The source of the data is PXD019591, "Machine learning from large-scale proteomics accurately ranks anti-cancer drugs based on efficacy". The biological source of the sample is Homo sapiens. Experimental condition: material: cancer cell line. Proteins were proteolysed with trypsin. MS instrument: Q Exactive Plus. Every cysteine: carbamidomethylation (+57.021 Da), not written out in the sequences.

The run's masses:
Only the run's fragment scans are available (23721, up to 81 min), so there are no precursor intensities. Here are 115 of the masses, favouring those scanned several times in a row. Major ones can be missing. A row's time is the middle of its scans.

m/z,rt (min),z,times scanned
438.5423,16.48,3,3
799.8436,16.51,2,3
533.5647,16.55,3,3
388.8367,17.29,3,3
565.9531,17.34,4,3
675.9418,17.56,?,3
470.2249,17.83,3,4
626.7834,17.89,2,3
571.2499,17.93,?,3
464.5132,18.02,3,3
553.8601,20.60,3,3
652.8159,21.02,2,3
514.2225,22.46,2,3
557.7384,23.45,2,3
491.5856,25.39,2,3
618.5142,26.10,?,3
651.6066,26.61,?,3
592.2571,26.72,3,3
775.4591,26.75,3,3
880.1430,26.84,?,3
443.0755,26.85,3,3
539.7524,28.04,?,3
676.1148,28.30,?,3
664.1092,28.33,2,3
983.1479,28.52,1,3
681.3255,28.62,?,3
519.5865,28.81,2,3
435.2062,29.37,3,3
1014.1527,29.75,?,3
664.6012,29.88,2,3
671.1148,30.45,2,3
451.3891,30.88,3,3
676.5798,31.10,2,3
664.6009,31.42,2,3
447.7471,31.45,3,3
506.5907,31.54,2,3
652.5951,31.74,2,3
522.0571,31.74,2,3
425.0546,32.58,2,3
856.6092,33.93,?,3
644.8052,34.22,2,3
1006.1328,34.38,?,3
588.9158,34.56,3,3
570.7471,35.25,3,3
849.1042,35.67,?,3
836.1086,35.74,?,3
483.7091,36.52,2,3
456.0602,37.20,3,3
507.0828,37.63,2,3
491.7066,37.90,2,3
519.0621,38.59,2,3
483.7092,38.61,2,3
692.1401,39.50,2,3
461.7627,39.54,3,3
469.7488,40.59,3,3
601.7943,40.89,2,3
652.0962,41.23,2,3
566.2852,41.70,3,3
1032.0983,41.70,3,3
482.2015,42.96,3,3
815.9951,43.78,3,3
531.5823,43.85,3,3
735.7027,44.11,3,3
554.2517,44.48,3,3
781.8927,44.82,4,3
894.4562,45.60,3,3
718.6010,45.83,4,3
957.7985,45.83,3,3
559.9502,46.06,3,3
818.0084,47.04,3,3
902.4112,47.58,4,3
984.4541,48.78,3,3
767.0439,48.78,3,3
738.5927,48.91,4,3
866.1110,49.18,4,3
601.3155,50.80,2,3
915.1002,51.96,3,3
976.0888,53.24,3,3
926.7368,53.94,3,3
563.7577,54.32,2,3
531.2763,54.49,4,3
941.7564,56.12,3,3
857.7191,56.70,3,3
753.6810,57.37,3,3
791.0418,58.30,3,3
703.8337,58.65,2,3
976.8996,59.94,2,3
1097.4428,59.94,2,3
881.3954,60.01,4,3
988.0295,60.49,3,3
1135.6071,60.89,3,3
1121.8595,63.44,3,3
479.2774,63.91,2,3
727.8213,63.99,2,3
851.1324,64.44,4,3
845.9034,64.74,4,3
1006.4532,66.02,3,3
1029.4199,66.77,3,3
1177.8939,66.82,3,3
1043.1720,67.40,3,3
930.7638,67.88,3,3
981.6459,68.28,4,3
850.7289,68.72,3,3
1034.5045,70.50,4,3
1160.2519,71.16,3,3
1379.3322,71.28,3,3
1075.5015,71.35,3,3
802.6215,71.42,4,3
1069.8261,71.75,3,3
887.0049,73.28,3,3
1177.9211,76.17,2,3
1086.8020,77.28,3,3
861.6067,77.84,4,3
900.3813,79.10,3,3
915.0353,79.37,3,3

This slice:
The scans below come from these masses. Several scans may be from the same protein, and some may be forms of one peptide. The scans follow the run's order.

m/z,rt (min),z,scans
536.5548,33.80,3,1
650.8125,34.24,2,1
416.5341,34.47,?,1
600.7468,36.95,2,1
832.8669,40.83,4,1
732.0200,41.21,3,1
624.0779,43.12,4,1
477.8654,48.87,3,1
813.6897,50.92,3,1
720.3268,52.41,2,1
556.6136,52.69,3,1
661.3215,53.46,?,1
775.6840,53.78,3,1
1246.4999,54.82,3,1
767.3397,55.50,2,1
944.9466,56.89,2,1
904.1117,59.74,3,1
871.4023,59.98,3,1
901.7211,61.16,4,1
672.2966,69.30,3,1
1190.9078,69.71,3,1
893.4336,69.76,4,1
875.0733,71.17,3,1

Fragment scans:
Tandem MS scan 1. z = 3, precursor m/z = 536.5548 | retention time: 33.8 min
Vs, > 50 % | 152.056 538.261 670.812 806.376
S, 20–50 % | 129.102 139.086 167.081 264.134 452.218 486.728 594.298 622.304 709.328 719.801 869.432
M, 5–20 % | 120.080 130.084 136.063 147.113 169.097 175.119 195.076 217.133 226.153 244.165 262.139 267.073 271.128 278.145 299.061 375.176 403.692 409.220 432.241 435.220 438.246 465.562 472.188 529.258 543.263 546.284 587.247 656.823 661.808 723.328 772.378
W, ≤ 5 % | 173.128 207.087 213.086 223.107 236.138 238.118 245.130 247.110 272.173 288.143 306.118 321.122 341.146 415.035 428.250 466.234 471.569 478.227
Sequences that fit:
  VS(+79.97)PAHS(+79.97)PPENGLDK: 0.99
From: Transducin-like enhancer protein 3 (TLE3, Q04726)
Identified fragments:
538.261: y10-H3PO4(2+)
869.432: y8
129.102: y1-H2O
622.304: y12-H3PO4(2+)
169.097: b2-H3PO4
147.113: y1
772.378: y7
262.139: y2
435.220: y8(2+)
130.084: y1-NH3
546.284: y5
267.073: b2
587.247: y10(2+)
432.241: y4
529.258: y5-NH3
321.122: b6-H3PO4(2+)
341.146: internal PEN

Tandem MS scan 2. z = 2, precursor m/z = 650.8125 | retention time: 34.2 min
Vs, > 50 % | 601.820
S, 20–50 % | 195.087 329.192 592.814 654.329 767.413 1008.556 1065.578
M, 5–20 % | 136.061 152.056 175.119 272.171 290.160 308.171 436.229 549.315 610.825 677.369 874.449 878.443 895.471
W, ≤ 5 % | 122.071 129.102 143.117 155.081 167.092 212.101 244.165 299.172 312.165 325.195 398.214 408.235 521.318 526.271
Sequences that fit:
  HGLQLGAQS(+79.97)PGR: 0.99
From: Zinc finger protein 687 (ZNF687, Q8N1G0)
Identified fragments:
601.820: parent-H3PO4(2+)
1065.578: y11-H3PO4
329.192: y3
195.087: b2
654.329: y7-H3PO4
1008.556: y10-H3PO4
767.413: y8-H3PO4
895.471: y9-H3PO4
290.160: b3-H2O
436.229: b4
874.449: b9-H3PO4
308.171: b3
549.315: b5
175.119: y1
677.369: b7
398.214: y4-H3PO4
299.172: internal GLQ
526.271: y5-H3PO4
167.092: a2
521.318: a5
408.235: a4
155.081: internal PG
312.165: y3-NH3

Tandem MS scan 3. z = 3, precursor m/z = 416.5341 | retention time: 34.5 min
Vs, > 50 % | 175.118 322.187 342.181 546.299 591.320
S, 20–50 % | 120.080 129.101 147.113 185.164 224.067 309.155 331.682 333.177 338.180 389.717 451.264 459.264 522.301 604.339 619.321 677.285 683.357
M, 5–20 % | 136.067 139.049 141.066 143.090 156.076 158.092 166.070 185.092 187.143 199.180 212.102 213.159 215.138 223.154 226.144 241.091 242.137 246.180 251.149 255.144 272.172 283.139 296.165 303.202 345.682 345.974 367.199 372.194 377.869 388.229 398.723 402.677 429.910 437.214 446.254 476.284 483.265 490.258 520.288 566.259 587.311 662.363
Sequences that fit:
  S(+79.97)NGLIHSANVR: 0.99
From: Kinesin-like protein KIF2C (KIF2C, Q99661)
Identified fragments:
546.299: y5
342.181: y6(2+)
175.118: y1
333.177: y6-H2O(2+)
683.357: y6
451.264: internal LIHS
459.264: y4
338.180: internal IHS
389.717: y7-H2O(2+)
241.091: b3-H3PO4
158.092: y1-NH3
398.723: y7(2+)
388.229: y3

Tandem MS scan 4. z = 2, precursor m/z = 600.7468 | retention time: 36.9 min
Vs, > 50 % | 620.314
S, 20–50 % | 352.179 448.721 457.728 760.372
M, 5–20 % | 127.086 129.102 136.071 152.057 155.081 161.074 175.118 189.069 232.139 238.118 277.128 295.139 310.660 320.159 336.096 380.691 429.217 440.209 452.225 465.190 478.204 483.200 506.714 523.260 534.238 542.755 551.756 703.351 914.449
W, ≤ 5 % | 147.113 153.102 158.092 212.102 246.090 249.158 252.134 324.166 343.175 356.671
Sequences that fit:
  GMGPGT(+79.97)PAGYGR: 0.99
From: Splicing factor, proline- and glutamine-rich (SFPQ, P23246)
Identified fragments:
620.314: y6
352.179: y7-H3PO4(2+)
457.728: y10-H3PO4(2+)
760.372: y8-H3PO4
703.351: y7-H3PO4
452.225: y4
914.449: y10-H3PO4
523.260: y5
380.691: y8-H3PO4(2+)
310.660: y6(2+)
429.217: y9-H3PO4(2+)
478.204: y9(2+)
551.756: parent-H3PO4(2+)
336.096: internal PGT(+79.97)
161.074: a2
155.081: internal GP
127.086: internal GP-CO
483.200: b6-H3PO4
175.118: y1
189.069: b2
506.714: y10(2+)
232.139: y2
246.090: b3
212.102: internal GPG
158.092: y1-NH3

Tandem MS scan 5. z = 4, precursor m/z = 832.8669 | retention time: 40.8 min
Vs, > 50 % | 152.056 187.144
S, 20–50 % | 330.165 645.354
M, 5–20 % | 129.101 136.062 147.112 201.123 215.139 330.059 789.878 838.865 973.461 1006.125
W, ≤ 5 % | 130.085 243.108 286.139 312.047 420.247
Sequences that fit:
  TIDLGAAAHYTGDKAS(+79.97)PDQNASTHT(+79.97)PQSSVK: 0.30
  TIDLGAAAHYTGDKAS(+79.97)PDQNAS(+79.97)THTPQSSVK: 0.10
  TIDLGAAAHYTGDKAS(+79.97)PDQNAST(+79.97)HTPQSSVK: 0.05
  anything else: 0.55
From: Clathrin interactor 1 (CLINT1, Q14677), if the peptide is right
Identified fragments, taking the likeliest candidate:
187.144: a2
330.165: b3
645.354: y6
215.139: b2
838.865: y15(2+)
129.101: y1-H2O
789.878: y15-H3PO4(2+)
147.112: y1
243.108: internal QN
420.247: y4
286.139: internal DLG
130.085: y1-NH3

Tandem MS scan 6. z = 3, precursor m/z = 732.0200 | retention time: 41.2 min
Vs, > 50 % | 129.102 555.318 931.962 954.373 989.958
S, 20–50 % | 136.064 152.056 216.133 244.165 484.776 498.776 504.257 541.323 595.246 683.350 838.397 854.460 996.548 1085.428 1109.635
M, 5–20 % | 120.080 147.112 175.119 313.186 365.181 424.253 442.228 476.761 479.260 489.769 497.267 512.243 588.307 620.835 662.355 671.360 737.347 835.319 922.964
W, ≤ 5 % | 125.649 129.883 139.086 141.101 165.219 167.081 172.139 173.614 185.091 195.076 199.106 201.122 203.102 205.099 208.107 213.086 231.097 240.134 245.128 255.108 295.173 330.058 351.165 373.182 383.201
Sequences that fit:
  SKSERPPTILMTEEPSS(+79.97)PK: 0.95
From: F-actin-uncapping protein LRRC16A (CARMIL1, Q5VZK9)
Identified fragments:
129.102: y1-H2O
555.318: b10(2+)
989.958: y17(2+)
954.373: y8
595.246: y5
498.776: b9(2+)
996.548: b9
244.165: y2
1085.428: y9
1109.635: b10
216.133: b2
620.835: b11(2+)
835.319: y7-H2O
671.360: b12(2+)
489.769: b9-H2O(2+)
313.186: y3-H3PO4
497.267: y5-H3PO4
662.355: b12-H2O(2+)
588.307: b5
442.228: b8(2+)
147.112: y1
203.102: internal TE-CO
185.091: internal PS
383.201: b7-NH3(2+)
373.182: internal SER
199.106: b2-NH3
245.128: internal LM
231.097: internal TE
167.081: internal PS-H2O
213.086: internal TE-H2O

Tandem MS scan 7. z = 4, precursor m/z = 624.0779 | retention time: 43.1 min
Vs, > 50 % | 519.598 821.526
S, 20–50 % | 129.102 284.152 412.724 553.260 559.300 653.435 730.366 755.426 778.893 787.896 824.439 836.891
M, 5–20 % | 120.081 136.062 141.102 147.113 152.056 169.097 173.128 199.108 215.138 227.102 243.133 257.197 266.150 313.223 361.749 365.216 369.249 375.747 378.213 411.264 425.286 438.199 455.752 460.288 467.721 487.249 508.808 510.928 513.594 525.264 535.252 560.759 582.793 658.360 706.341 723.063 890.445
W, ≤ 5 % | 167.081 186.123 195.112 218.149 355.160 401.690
Sequences that fit:
  KKPSVLPAPPEGATPTS(+79.97)PVGHFAK: 0.98
From: Forkhead box protein O4 (FOXO4, P98177)
Identified fragments:
821.526: b8
787.896: y16-H3PO4(2+)
129.102: b2(2+)
653.435: b6
559.300: y5
755.426: y7
553.260: internal PPEGAT
836.891: y16(2+)
824.439: y8-H3PO4
412.724: y8-H3PO4(2+)
266.150: internal PAP
141.102: internal PA-CO
243.133: y4-NH3(2+)
411.264: b8(2+)
378.213: y7(2+)
365.216: y3
658.360: y6
147.113: y1
120.081: imm F
199.108: internal TP
169.097: internal PA
227.102: internal PE
257.197: b2
560.759: y10(2+)
375.747: b7(2+)
355.160: internal PEGA
195.112: internal PP
218.149: y2

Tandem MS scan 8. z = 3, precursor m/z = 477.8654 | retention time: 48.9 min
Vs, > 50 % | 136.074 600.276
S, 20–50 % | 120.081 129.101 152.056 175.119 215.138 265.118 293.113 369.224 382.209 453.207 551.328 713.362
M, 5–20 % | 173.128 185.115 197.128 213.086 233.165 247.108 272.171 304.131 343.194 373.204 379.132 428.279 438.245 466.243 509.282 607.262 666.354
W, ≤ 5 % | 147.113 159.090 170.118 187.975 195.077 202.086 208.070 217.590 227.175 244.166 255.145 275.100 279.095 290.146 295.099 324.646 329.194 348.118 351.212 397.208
Sequences that fit:
  YEYDPDIS(+79.97)PPR: 0.90
From: BUD13 homolog (BUD13, Q9BRD0)
Identified fragments:
136.074: imm Y
175.119: y1
382.209: y7-H3PO4(2+)
265.118: a2
293.113: b2
551.328: y5-H3PO4
369.224: y3
272.171: y2
438.245: y4-H3PO4
213.086: internal DP
666.354: y6-H3PO4
185.115: y3(2+)
279.095: internal YD
351.212: y3-H2O
275.100: b2-H2O
255.145: y2-NH3

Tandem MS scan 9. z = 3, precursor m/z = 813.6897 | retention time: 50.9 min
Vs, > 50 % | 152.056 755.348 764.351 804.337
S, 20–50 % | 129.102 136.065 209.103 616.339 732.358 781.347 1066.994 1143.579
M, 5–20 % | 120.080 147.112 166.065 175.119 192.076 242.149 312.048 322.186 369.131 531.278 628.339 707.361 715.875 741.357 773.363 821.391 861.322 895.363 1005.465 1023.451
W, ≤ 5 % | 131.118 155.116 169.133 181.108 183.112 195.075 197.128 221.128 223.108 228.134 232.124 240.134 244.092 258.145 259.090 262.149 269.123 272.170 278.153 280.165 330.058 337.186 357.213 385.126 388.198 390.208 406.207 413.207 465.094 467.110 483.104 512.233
Sequences that fit:
  AHLS(+79.97)ENELEALEKNDMEQMK: 0.90
From: RNA-binding protein 10 (RBM10, P98175)
Identified fragments:
764.351: b13-NH3(2+)
209.103: b2
1066.994: y18-H3PO4(2+)
129.102: y1-H2O
895.363: y7
1023.451: y8
861.322: b7
147.112: y1
1005.465: b9-H3PO4
322.186: b3
406.207: y3
278.153: y2
181.108: a2
512.233: y8(2+)
388.198: y3-H2O

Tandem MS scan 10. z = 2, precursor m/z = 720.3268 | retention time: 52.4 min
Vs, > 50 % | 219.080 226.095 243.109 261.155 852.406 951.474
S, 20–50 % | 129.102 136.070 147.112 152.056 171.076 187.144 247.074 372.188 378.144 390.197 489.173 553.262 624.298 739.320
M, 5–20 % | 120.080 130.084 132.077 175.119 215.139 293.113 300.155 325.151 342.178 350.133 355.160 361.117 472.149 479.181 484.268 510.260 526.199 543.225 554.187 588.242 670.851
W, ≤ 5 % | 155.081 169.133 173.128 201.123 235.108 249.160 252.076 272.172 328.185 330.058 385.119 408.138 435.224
Sequences that fit:
  DMNQVLDAYENK: 0.99
From: Tryptophan--tRNA ligase, cytoplasmic (WARS1, P23381)
Identified fragments:
852.406: y7
219.080: a2
261.155: y2
243.109: internal NQ
951.474: y8
624.298: y5
129.102: y1-H2O
739.320: y6
489.173: b4
247.074: b2
553.262: y4
372.188: y3-H2O
390.197: y3
147.112: y1
361.117: b3
588.242: b5
342.178: internal NQV
300.155: internal LDA
130.084: y1-NH3
350.133: internal DAY
293.113: internal YE
472.149: b4-NH3
235.108: internal AY
328.185: internal VLD

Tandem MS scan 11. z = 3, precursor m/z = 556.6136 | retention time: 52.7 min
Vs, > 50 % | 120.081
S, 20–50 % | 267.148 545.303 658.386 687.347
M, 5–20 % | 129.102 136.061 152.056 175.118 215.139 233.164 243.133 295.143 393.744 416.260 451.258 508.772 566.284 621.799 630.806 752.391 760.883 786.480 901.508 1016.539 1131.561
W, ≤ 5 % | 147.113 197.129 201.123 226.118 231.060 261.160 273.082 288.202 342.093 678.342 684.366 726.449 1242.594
Sequences that fit:
  FFLEDDDKLEQIR: 0.99
From: Tryptophan--tRNA ligase, cytoplasmic (WARS1, P23381)
Identified fragments:
120.081: imm F
267.148: a2
658.386: y5
687.347: y11(2+)
545.303: y4
566.284: y9(2+)
630.806: y10(2+)
1131.561: y9
621.799: y10-H2O(2+)
786.480: y6
215.139: internal LE-CO
175.118: y1
901.508: y7
295.143: b2
416.260: y3
508.772: y8(2+)
233.164: internal FL-CO
243.133: internal LE
1016.539: y8
393.744: y6(2+)
451.258: y7(2+)
760.883: y12(2+)
1242.594: y10-H2O
678.342: y11-H2O(2+)
288.202: y2
261.160: internal FL
231.060: internal DD

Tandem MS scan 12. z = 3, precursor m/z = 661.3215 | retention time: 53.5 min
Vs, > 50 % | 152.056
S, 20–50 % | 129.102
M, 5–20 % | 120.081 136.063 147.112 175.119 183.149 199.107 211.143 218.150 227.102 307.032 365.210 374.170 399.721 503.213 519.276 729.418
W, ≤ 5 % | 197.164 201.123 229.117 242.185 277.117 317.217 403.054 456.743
Sequences that fit:
  KIPEFEVENS(+79.97)PLSDVAK: 0.99
From: HAUS augmin-like complex subunit 6 (HAUS6, Q7Z4H7)
Identified fragments:
129.102: y1-H2O
729.418: y7
503.213: internal PEFE
519.276: y5
120.081: imm F
365.210: y7(2+)
147.112: y1
374.170: internal PEF
218.150: y2
399.721: y8-H3PO4(2+)
242.185: b2
201.123: y2-NH3
456.743: y9-H3PO4(2+)
317.217: y3

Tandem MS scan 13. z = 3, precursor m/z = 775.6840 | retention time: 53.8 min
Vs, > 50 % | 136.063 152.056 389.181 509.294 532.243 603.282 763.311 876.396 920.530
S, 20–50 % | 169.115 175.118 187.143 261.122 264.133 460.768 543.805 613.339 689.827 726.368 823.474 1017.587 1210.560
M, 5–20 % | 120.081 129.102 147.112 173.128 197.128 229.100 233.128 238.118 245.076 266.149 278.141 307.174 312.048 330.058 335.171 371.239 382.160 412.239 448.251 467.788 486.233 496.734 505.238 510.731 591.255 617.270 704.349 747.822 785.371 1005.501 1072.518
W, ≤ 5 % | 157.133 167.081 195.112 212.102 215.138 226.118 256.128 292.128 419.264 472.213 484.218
Sequences that fit:
  TIPYQPMPASS(+79.97)PVICAGGQDR: 0.60
  TIPYQPMPAS(+79.97)SPVICAGGQDR: 0.25
From: Poly(rC)-binding protein 1 (PCBP1, Q15365)
Identified fragments, taking the likeliest candidate:
763.311: y7
389.181: internal PYQ
876.396: y8
603.282: y6
532.243: y5
187.143: a2
175.118: y1
617.270: internal PYQPM
1072.518: y10
238.118: y4(2+)
382.160: y7(2+)
747.822: y14(2+)
197.128: b2-H2O
486.233: internal PYQP
484.218: internal PMPAS
215.138: b2
256.128: internal PAS

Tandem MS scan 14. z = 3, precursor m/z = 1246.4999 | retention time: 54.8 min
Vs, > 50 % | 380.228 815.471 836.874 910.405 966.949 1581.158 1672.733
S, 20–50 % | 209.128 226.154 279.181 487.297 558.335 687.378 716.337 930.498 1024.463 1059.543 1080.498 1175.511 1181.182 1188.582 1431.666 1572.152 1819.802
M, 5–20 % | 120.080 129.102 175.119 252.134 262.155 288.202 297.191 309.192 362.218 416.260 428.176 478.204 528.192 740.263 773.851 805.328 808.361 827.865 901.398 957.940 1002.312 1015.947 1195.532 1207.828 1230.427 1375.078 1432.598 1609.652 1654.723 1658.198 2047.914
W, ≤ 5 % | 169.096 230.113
Sequences that fit:
  KPAT(+79.97)PAEDDEDDDIDLFGS(+79.97)DNEEEDKEAAQLR: 0.99
From: Elongation factor 1-delta (EEF1D, P29692)
Identified fragments:
380.228: b4-H3PO4
1672.733: y15-H3PO4
836.874: y15-H3PO4(2+)
966.949: y17-H3PO4(2+)
910.405: y16-H3PO4(2+)
815.471: y7
558.335: y5
226.154: b2
1819.802: y16-H3PO4
716.337: y12(2+)
687.378: y6
279.181: b3-H2O
1188.582: y10
209.128: b2-NH3
930.498: y8
1059.543: y9
487.297: y4
1024.463: y18-H3PO4(2+)
1431.666: y12
416.260: y3
808.361: y14-H3PO4(2+)
740.263: b13(2+)
175.119: y1
288.202: y2
2047.914: y18-H3PO4
805.328: b15-H3PO4(2+)
1609.652: b15-H3PO4
773.851: y13(2+)
478.204: b4
297.191: b3
120.080: imm F
528.192: internal PAEDD
169.096: internal PA

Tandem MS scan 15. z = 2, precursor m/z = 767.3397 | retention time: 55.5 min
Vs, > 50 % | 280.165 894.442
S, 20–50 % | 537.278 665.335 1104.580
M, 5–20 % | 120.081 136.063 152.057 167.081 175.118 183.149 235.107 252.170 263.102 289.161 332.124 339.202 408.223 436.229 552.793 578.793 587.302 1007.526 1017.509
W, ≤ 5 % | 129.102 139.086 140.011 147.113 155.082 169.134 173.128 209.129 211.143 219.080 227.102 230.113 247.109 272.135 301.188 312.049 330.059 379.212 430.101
Sequences that fit:
  DFS(+79.97)PLQTQTFNR: 0.99
From: Rho GTPase-activating protein 11A (ARHGAP11A, Q6P4F7)
Identified fragments:
894.442: y7
1104.580: y9
665.335: y5
537.278: y4
1007.526: y8
332.124: b3-H3PO4
587.302: y10-H3PO4(2+)
235.107: a2
175.118: y1
183.149: internal PL-CO
436.229: y3
120.081: imm F
289.161: y2
552.793: y9(2+)
263.102: b2
339.202: internal PLQ
430.101: b3
211.143: internal PL
272.135: y2-NH3
230.113: internal QT

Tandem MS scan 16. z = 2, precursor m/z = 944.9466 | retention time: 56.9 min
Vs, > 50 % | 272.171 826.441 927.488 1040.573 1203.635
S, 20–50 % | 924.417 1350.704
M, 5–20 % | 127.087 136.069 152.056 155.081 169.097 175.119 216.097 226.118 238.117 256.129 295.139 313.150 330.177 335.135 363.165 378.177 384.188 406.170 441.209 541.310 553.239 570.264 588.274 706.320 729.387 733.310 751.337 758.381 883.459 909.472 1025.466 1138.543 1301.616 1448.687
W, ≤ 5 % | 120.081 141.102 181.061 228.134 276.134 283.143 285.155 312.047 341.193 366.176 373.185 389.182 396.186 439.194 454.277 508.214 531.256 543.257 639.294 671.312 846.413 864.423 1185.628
Sequences that fit:
  GPASQFYITPSTSLS(+79.97)PR: 0.99
From: YLP motif-containing protein 1 (YLPM1, P49750)
Identified fragments:
826.441: y8-H3PO4
927.488: y9-H3PO4
272.171: y2
1203.635: y11-H3PO4
1040.573: y10-H3PO4
1350.704: y12-H3PO4
924.417: y8
155.081: b2
226.118: b3
1025.466: y9
1301.616: y11
1138.543: y10
313.150: b4
127.087: a2
175.119: y1
216.097: internal SQ
238.117: internal PAS-H2O
441.209: b5
295.139: b4-H2O
256.129: internal PAS
570.264: b6-H2O
363.165: internal SQF
729.387: y7-H3PO4
1448.687: y12
384.188: internal PASQ
541.310: y5-H3PO4
588.274: b6
169.097: internal PA
751.337: b7
846.413: b8-H2O
341.193: y3-H3PO4
276.134: internal QF
864.423: b8
454.277: y4-H3PO4
285.155: a4
439.194: internal QFY
141.102: internal PA-CO
120.081: imm F
531.256: internal PASQF

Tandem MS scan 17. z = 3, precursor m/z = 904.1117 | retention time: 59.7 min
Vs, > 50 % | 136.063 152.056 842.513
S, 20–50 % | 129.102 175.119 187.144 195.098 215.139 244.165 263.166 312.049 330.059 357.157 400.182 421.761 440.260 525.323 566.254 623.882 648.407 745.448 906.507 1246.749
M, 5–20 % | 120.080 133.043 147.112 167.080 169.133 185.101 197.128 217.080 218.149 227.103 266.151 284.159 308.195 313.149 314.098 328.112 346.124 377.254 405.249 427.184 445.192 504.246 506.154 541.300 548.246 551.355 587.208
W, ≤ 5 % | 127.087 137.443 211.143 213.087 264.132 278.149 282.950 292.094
Sequences that fit:
  ESEVCPVPTNS(+79.97)PSPPPLPPPPPLPK: 0.60
  ESEVCPVPTNSPS(+79.97)PPPLPPPPPLPK: 0.25
  ESEVCPVPT(+79.97)NSPSPPPLPPPPPLPK: 0.10
From: Zinc finger and BTB domain-containing protein 21 (ZBTB21, Q9ULJ3)
Identified fragments, taking the likeliest candidate:
842.513: y8
1246.749: y12
648.407: y6
421.761: y8(2+)
129.102: y1-H2O
244.165: y2
623.882: y12(2+)
906.507: y18-H3PO4(2+)
357.157: internal VCP
551.355: y5
328.112: b3-H2O
346.124: b3
405.249: internal PPPL
147.112: y1
313.149: internal PTN
217.080: b2
587.208: b5-H2O
133.043: imm C(cam)
445.192: b4
308.195: internal PPL
427.184: b4-H2O

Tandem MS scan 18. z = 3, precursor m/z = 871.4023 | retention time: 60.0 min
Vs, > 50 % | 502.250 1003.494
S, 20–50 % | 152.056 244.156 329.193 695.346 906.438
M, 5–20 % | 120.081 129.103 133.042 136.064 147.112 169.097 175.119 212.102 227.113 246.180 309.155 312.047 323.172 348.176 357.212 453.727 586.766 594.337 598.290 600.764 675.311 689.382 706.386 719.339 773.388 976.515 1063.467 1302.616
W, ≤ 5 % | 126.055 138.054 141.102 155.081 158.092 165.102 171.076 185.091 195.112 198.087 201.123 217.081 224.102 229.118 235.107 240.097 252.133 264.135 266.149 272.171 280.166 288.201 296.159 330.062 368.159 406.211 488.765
Sequences that fit:
  SRPALS(+79.97)PLGDIDFCPPNPGPDGPR: 0.85
  S(+79.97)RPALSPLGDIDFCPPNPGPDGPR: 0.05
From: Proline-rich protein 12 (PRR12, Q9ULL5)
Identified fragments, taking the likeliest candidate:
1003.494: y10
502.250: y10(2+)
329.193: y3
695.346: y7
906.438: y9
594.337: b6-H3PO4
120.081: imm F
309.155: internal PPN
133.042: imm C(cam)
348.176: y7(2+)
976.515: b10-H3PO4
1302.616: b12
169.097: internal PA
212.102: internal PN
598.290: y6
227.113: b2-NH3
175.119: y1
453.727: y9(2+)
488.765: b10-H3PO4(2+)
229.118: internal DI
195.112: internal PP
201.123: internal DI-CO
272.171: y2
155.081: internal PG
165.102: y3(2+)
252.133: internal PGP
141.102: internal PA-CO
158.092: y1-NH3

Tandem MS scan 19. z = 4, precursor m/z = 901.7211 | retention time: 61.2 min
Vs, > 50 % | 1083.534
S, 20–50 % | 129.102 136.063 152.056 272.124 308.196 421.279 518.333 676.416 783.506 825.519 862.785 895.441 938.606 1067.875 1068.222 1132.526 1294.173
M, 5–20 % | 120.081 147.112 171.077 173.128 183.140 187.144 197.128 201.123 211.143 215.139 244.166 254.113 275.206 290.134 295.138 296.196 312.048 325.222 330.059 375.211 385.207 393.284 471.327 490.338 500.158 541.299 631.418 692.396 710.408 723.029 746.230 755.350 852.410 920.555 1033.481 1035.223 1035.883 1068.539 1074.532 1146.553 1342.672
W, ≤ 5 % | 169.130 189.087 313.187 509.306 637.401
Sequences that fit:
  TSTLPPLPLPPLLPGDDDMDS(+79.97)PKETLPSKPVKK: 0.90
From: Cyclin-dependent kinase 12 (CDK12, Q9NYV4)
Identified fragments:
1083.534: y20-H3PO4(2+)
518.333: internal PPLPL
308.196: internal LPP
1132.526: y20(2+)
895.441: y24(3+)
272.124: b3-H2O
783.506: y7
421.279: internal LPPL
676.416: y12(2+)
1067.875: y29(3+)
129.102: y1-H2O
710.408: b7
471.327: y4
385.207: b4-H2O
755.350: y20(3+)
290.134: b3
325.222: internal KPV
692.396: b7-H2O
631.418: internal PLPPLL
171.077: b2-H2O
147.112: y1
275.206: y2
1342.672: y24(2+)
500.158: internal PGDDD
637.401: internal PSKPVK
189.087: b2
313.187: internal PSK
509.306: internal PSKPV

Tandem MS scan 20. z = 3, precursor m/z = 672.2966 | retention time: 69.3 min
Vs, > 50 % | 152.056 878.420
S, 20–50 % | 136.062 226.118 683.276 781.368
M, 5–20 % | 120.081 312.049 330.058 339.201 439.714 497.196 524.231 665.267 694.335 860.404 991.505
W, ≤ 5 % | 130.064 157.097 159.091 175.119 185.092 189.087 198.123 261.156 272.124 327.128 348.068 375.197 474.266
Sequences that fit:
  STS(+79.97)EGAWPQLPSGLSMMR: 0.75
  S(+79.97)TSEGAWPQLPSGLSMMR: 0.05
  anything else: 0.20
From: Gasdermin-D (GSDMD, P57764)
Identified fragments, taking the likeliest candidate:
878.420: y8
781.368: y7
439.714: y8(2+)
694.335: y6
991.505: y9
524.231: y4
860.404: y8-H2O
339.201: internal PQL
159.091: imm W
175.119: y1
189.087: b2

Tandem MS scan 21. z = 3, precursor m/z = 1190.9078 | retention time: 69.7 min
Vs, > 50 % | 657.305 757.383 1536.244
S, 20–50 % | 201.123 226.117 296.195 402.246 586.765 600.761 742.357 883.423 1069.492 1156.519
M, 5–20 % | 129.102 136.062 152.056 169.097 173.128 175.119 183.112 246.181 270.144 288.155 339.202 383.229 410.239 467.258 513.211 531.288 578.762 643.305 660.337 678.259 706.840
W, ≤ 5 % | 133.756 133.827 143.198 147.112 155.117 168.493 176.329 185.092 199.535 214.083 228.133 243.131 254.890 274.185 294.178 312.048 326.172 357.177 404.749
Sequences that fit:
  LSLSPALQDALHTFPQLQVEQSGEGS(+79.97)PEEGAVR: 0.90
From: Proline-rich protein 12 (PRR12, Q9ULL5)
Identified fragments:
757.383: y7
1536.244: b29-H3PO4(2+)
402.246: y4
883.423: y9-H3PO4
201.123: b2
1156.519: y12-H3PO4
1069.492: y11-H3PO4
296.195: b3-H2O
226.117: internal PQ
175.119: y1
173.128: a2
531.288: y5
660.337: y6
467.258: internal PQLQ
339.202: internal PQL
643.305: y6-NH3
383.229: b4-H2O
169.097: internal PA
288.155: internal SLS
270.144: internal SLS-H2O
578.762: y12-H3PO4(2+)
410.239: internal PALQ
183.112: b2-H2O
274.185: y2
357.177: internal LQD
185.092: internal SP
228.133: internal QV

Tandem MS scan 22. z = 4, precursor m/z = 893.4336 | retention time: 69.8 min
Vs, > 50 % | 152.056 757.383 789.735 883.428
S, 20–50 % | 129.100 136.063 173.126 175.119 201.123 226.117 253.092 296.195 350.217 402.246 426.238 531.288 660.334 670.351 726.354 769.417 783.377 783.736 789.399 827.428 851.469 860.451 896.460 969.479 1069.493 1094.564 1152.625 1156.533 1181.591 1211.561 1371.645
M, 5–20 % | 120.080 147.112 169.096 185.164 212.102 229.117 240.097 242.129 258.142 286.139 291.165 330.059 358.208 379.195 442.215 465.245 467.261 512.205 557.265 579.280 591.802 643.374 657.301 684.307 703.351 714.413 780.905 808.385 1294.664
Same neutral mass as scan 21, at another charge and at about the same time. The peaks in common include that scan's b2, y1, y4, y5, y6 and y7.
Sequences that fit:
  LSLSPALQDALHTFPQLQVEQSGEGS(+79.97)PEEGAVR: 0.90
From: Proline-rich protein 12 (PRR12, Q9ULL5)
Identified fragments:
757.383: y7
883.428: y9-H3PO4
860.451: b16(2+)
402.246: y4
201.123: b2
1069.493: y11-H3PO4
531.288: y5
660.334: y6
296.195: b3-H2O
173.126: a2
175.119: y1
467.261: internal PQLQ
442.215: y9-H3PO4(2+)
379.195: y7(2+)
120.080: imm F

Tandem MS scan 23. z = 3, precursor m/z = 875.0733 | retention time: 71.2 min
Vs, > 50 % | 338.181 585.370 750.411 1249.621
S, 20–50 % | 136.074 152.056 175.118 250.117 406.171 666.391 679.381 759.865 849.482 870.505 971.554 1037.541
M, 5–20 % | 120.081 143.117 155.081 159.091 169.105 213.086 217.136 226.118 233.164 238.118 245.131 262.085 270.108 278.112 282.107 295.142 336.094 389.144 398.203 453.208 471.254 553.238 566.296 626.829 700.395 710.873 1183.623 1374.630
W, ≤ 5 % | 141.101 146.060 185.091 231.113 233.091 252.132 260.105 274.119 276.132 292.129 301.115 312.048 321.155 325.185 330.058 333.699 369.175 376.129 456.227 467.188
Sequences that fit:
  NYQFFIGENM(+15.99)NPDGMVALLDYR: 0.99
From: Translationally-controlled tumor protein (TPT1, P13693)
Identified fragments:
338.181: y2
1249.621: y11
750.411: y6
1037.541: y9
849.482: y7
406.171: b3
250.117: a2
679.381: y5
136.074: imm Y
175.118: y1
120.081: imm F
553.238: b4
566.296: y4
278.112: b2
453.208: y3
262.085: internal NM(+15.99)
213.086: internal PD
270.108: internal PDG
295.142: internal FF
389.144: b3-NH3
301.115: internal GEN
231.113: internal MV
260.105: b2-H2O
292.129: internal YQ
376.129: internal NM(+15.99)N
276.132: internal QF
185.091: internal PD-CO
321.155: y2-NH3

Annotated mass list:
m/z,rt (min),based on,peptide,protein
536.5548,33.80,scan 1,VS(+79.97)PAHS(+79.97)PPENGLDK,TLE3
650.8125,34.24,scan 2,HGLQLGAQS(+79.97)PGR,ZNF687
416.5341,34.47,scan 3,S(+79.97)NGLIHSANVR,KIF2C
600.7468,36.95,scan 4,GMGPGT(+79.97)PAGYGR,SFPQ
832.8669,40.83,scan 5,TIDLGAAAHYTGDKAS(+79.97)PDQNASTHT(+79.97)PQSSVK (only a guess),"CLINT1, if the peptide is right"
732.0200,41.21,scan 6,SKSERPPTILMTEEPSS(+79.97)PK,CARMIL1
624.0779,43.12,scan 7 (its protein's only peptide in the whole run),KKPSVLPAPPEGATPTS(+79.97)PVGHFAK,FOXO4 (rests on one peptide)
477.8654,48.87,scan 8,YEYDPDIS(+79.97)PPR,BUD13
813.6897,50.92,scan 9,AHLS(+79.97)ENELEALEKNDMEQMK,RBM10
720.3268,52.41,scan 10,DMNQVLDAYENK,WARS1
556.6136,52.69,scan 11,FFLEDDDKLEQIR,WARS1
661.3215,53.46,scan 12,KIPEFEVENS(+79.97)PLSDVAK,HAUS6
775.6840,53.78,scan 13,TIPYQPMPASS(+79.97)PVICAGGQDR (site uncertain),PCBP1
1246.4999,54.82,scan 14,KPAT(+79.97)PAEDDEDDDIDLFGS(+79.97)DNEEEDKEAAQLR,EEF1D
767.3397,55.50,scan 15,DFS(+79.97)PLQTQTFNR,ARHGAP11A
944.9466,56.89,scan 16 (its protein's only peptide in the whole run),GPASQFYITPSTSLS(+79.97)PR,YLPM1 (rests on one peptide)
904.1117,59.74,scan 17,ESEVCPVPTNS(+79.97)PSPPPLPPPPPLPK (site uncertain),ZBTB21
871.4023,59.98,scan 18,SRPALS(+79.97)PLGDIDFCPPNPGPDGPR (site uncertain),PRR12
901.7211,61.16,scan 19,TSTLPPLPLPPLLPGDDDMDS(+79.97)PKETLPSKPVKK,CDK12
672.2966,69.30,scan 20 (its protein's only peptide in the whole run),STS(+79.97)EGAWPQLPSGLSMMR (site uncertain),GSDMD (rests on one peptide)
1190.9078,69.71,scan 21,LSLSPALQDALHTFPQLQVEQSGEGS(+79.97)PEEGAVR,PRR12
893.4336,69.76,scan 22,LSLSPALQDALHTFPQLQVEQSGEGS(+79.97)PEEGAVR,PRR12
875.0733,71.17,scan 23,NYQFFIGENM(+15.99)NPDGMVALLDYR,TPT1

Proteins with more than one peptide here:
- Scans 10 and 11: 2 peptides of Tryptophan--tRNA ligase, cytoplasmic (WARS1, P23381). These scans cover residues 142-153 and 405-417 of its 471 residues.
- Scans 18, 21 and 22: 2 peptides of Proline-rich protein 12 (PRR12, Q9ULL5). These scans cover residues 1130-1153 and 1900-1932 of its 2036 residues.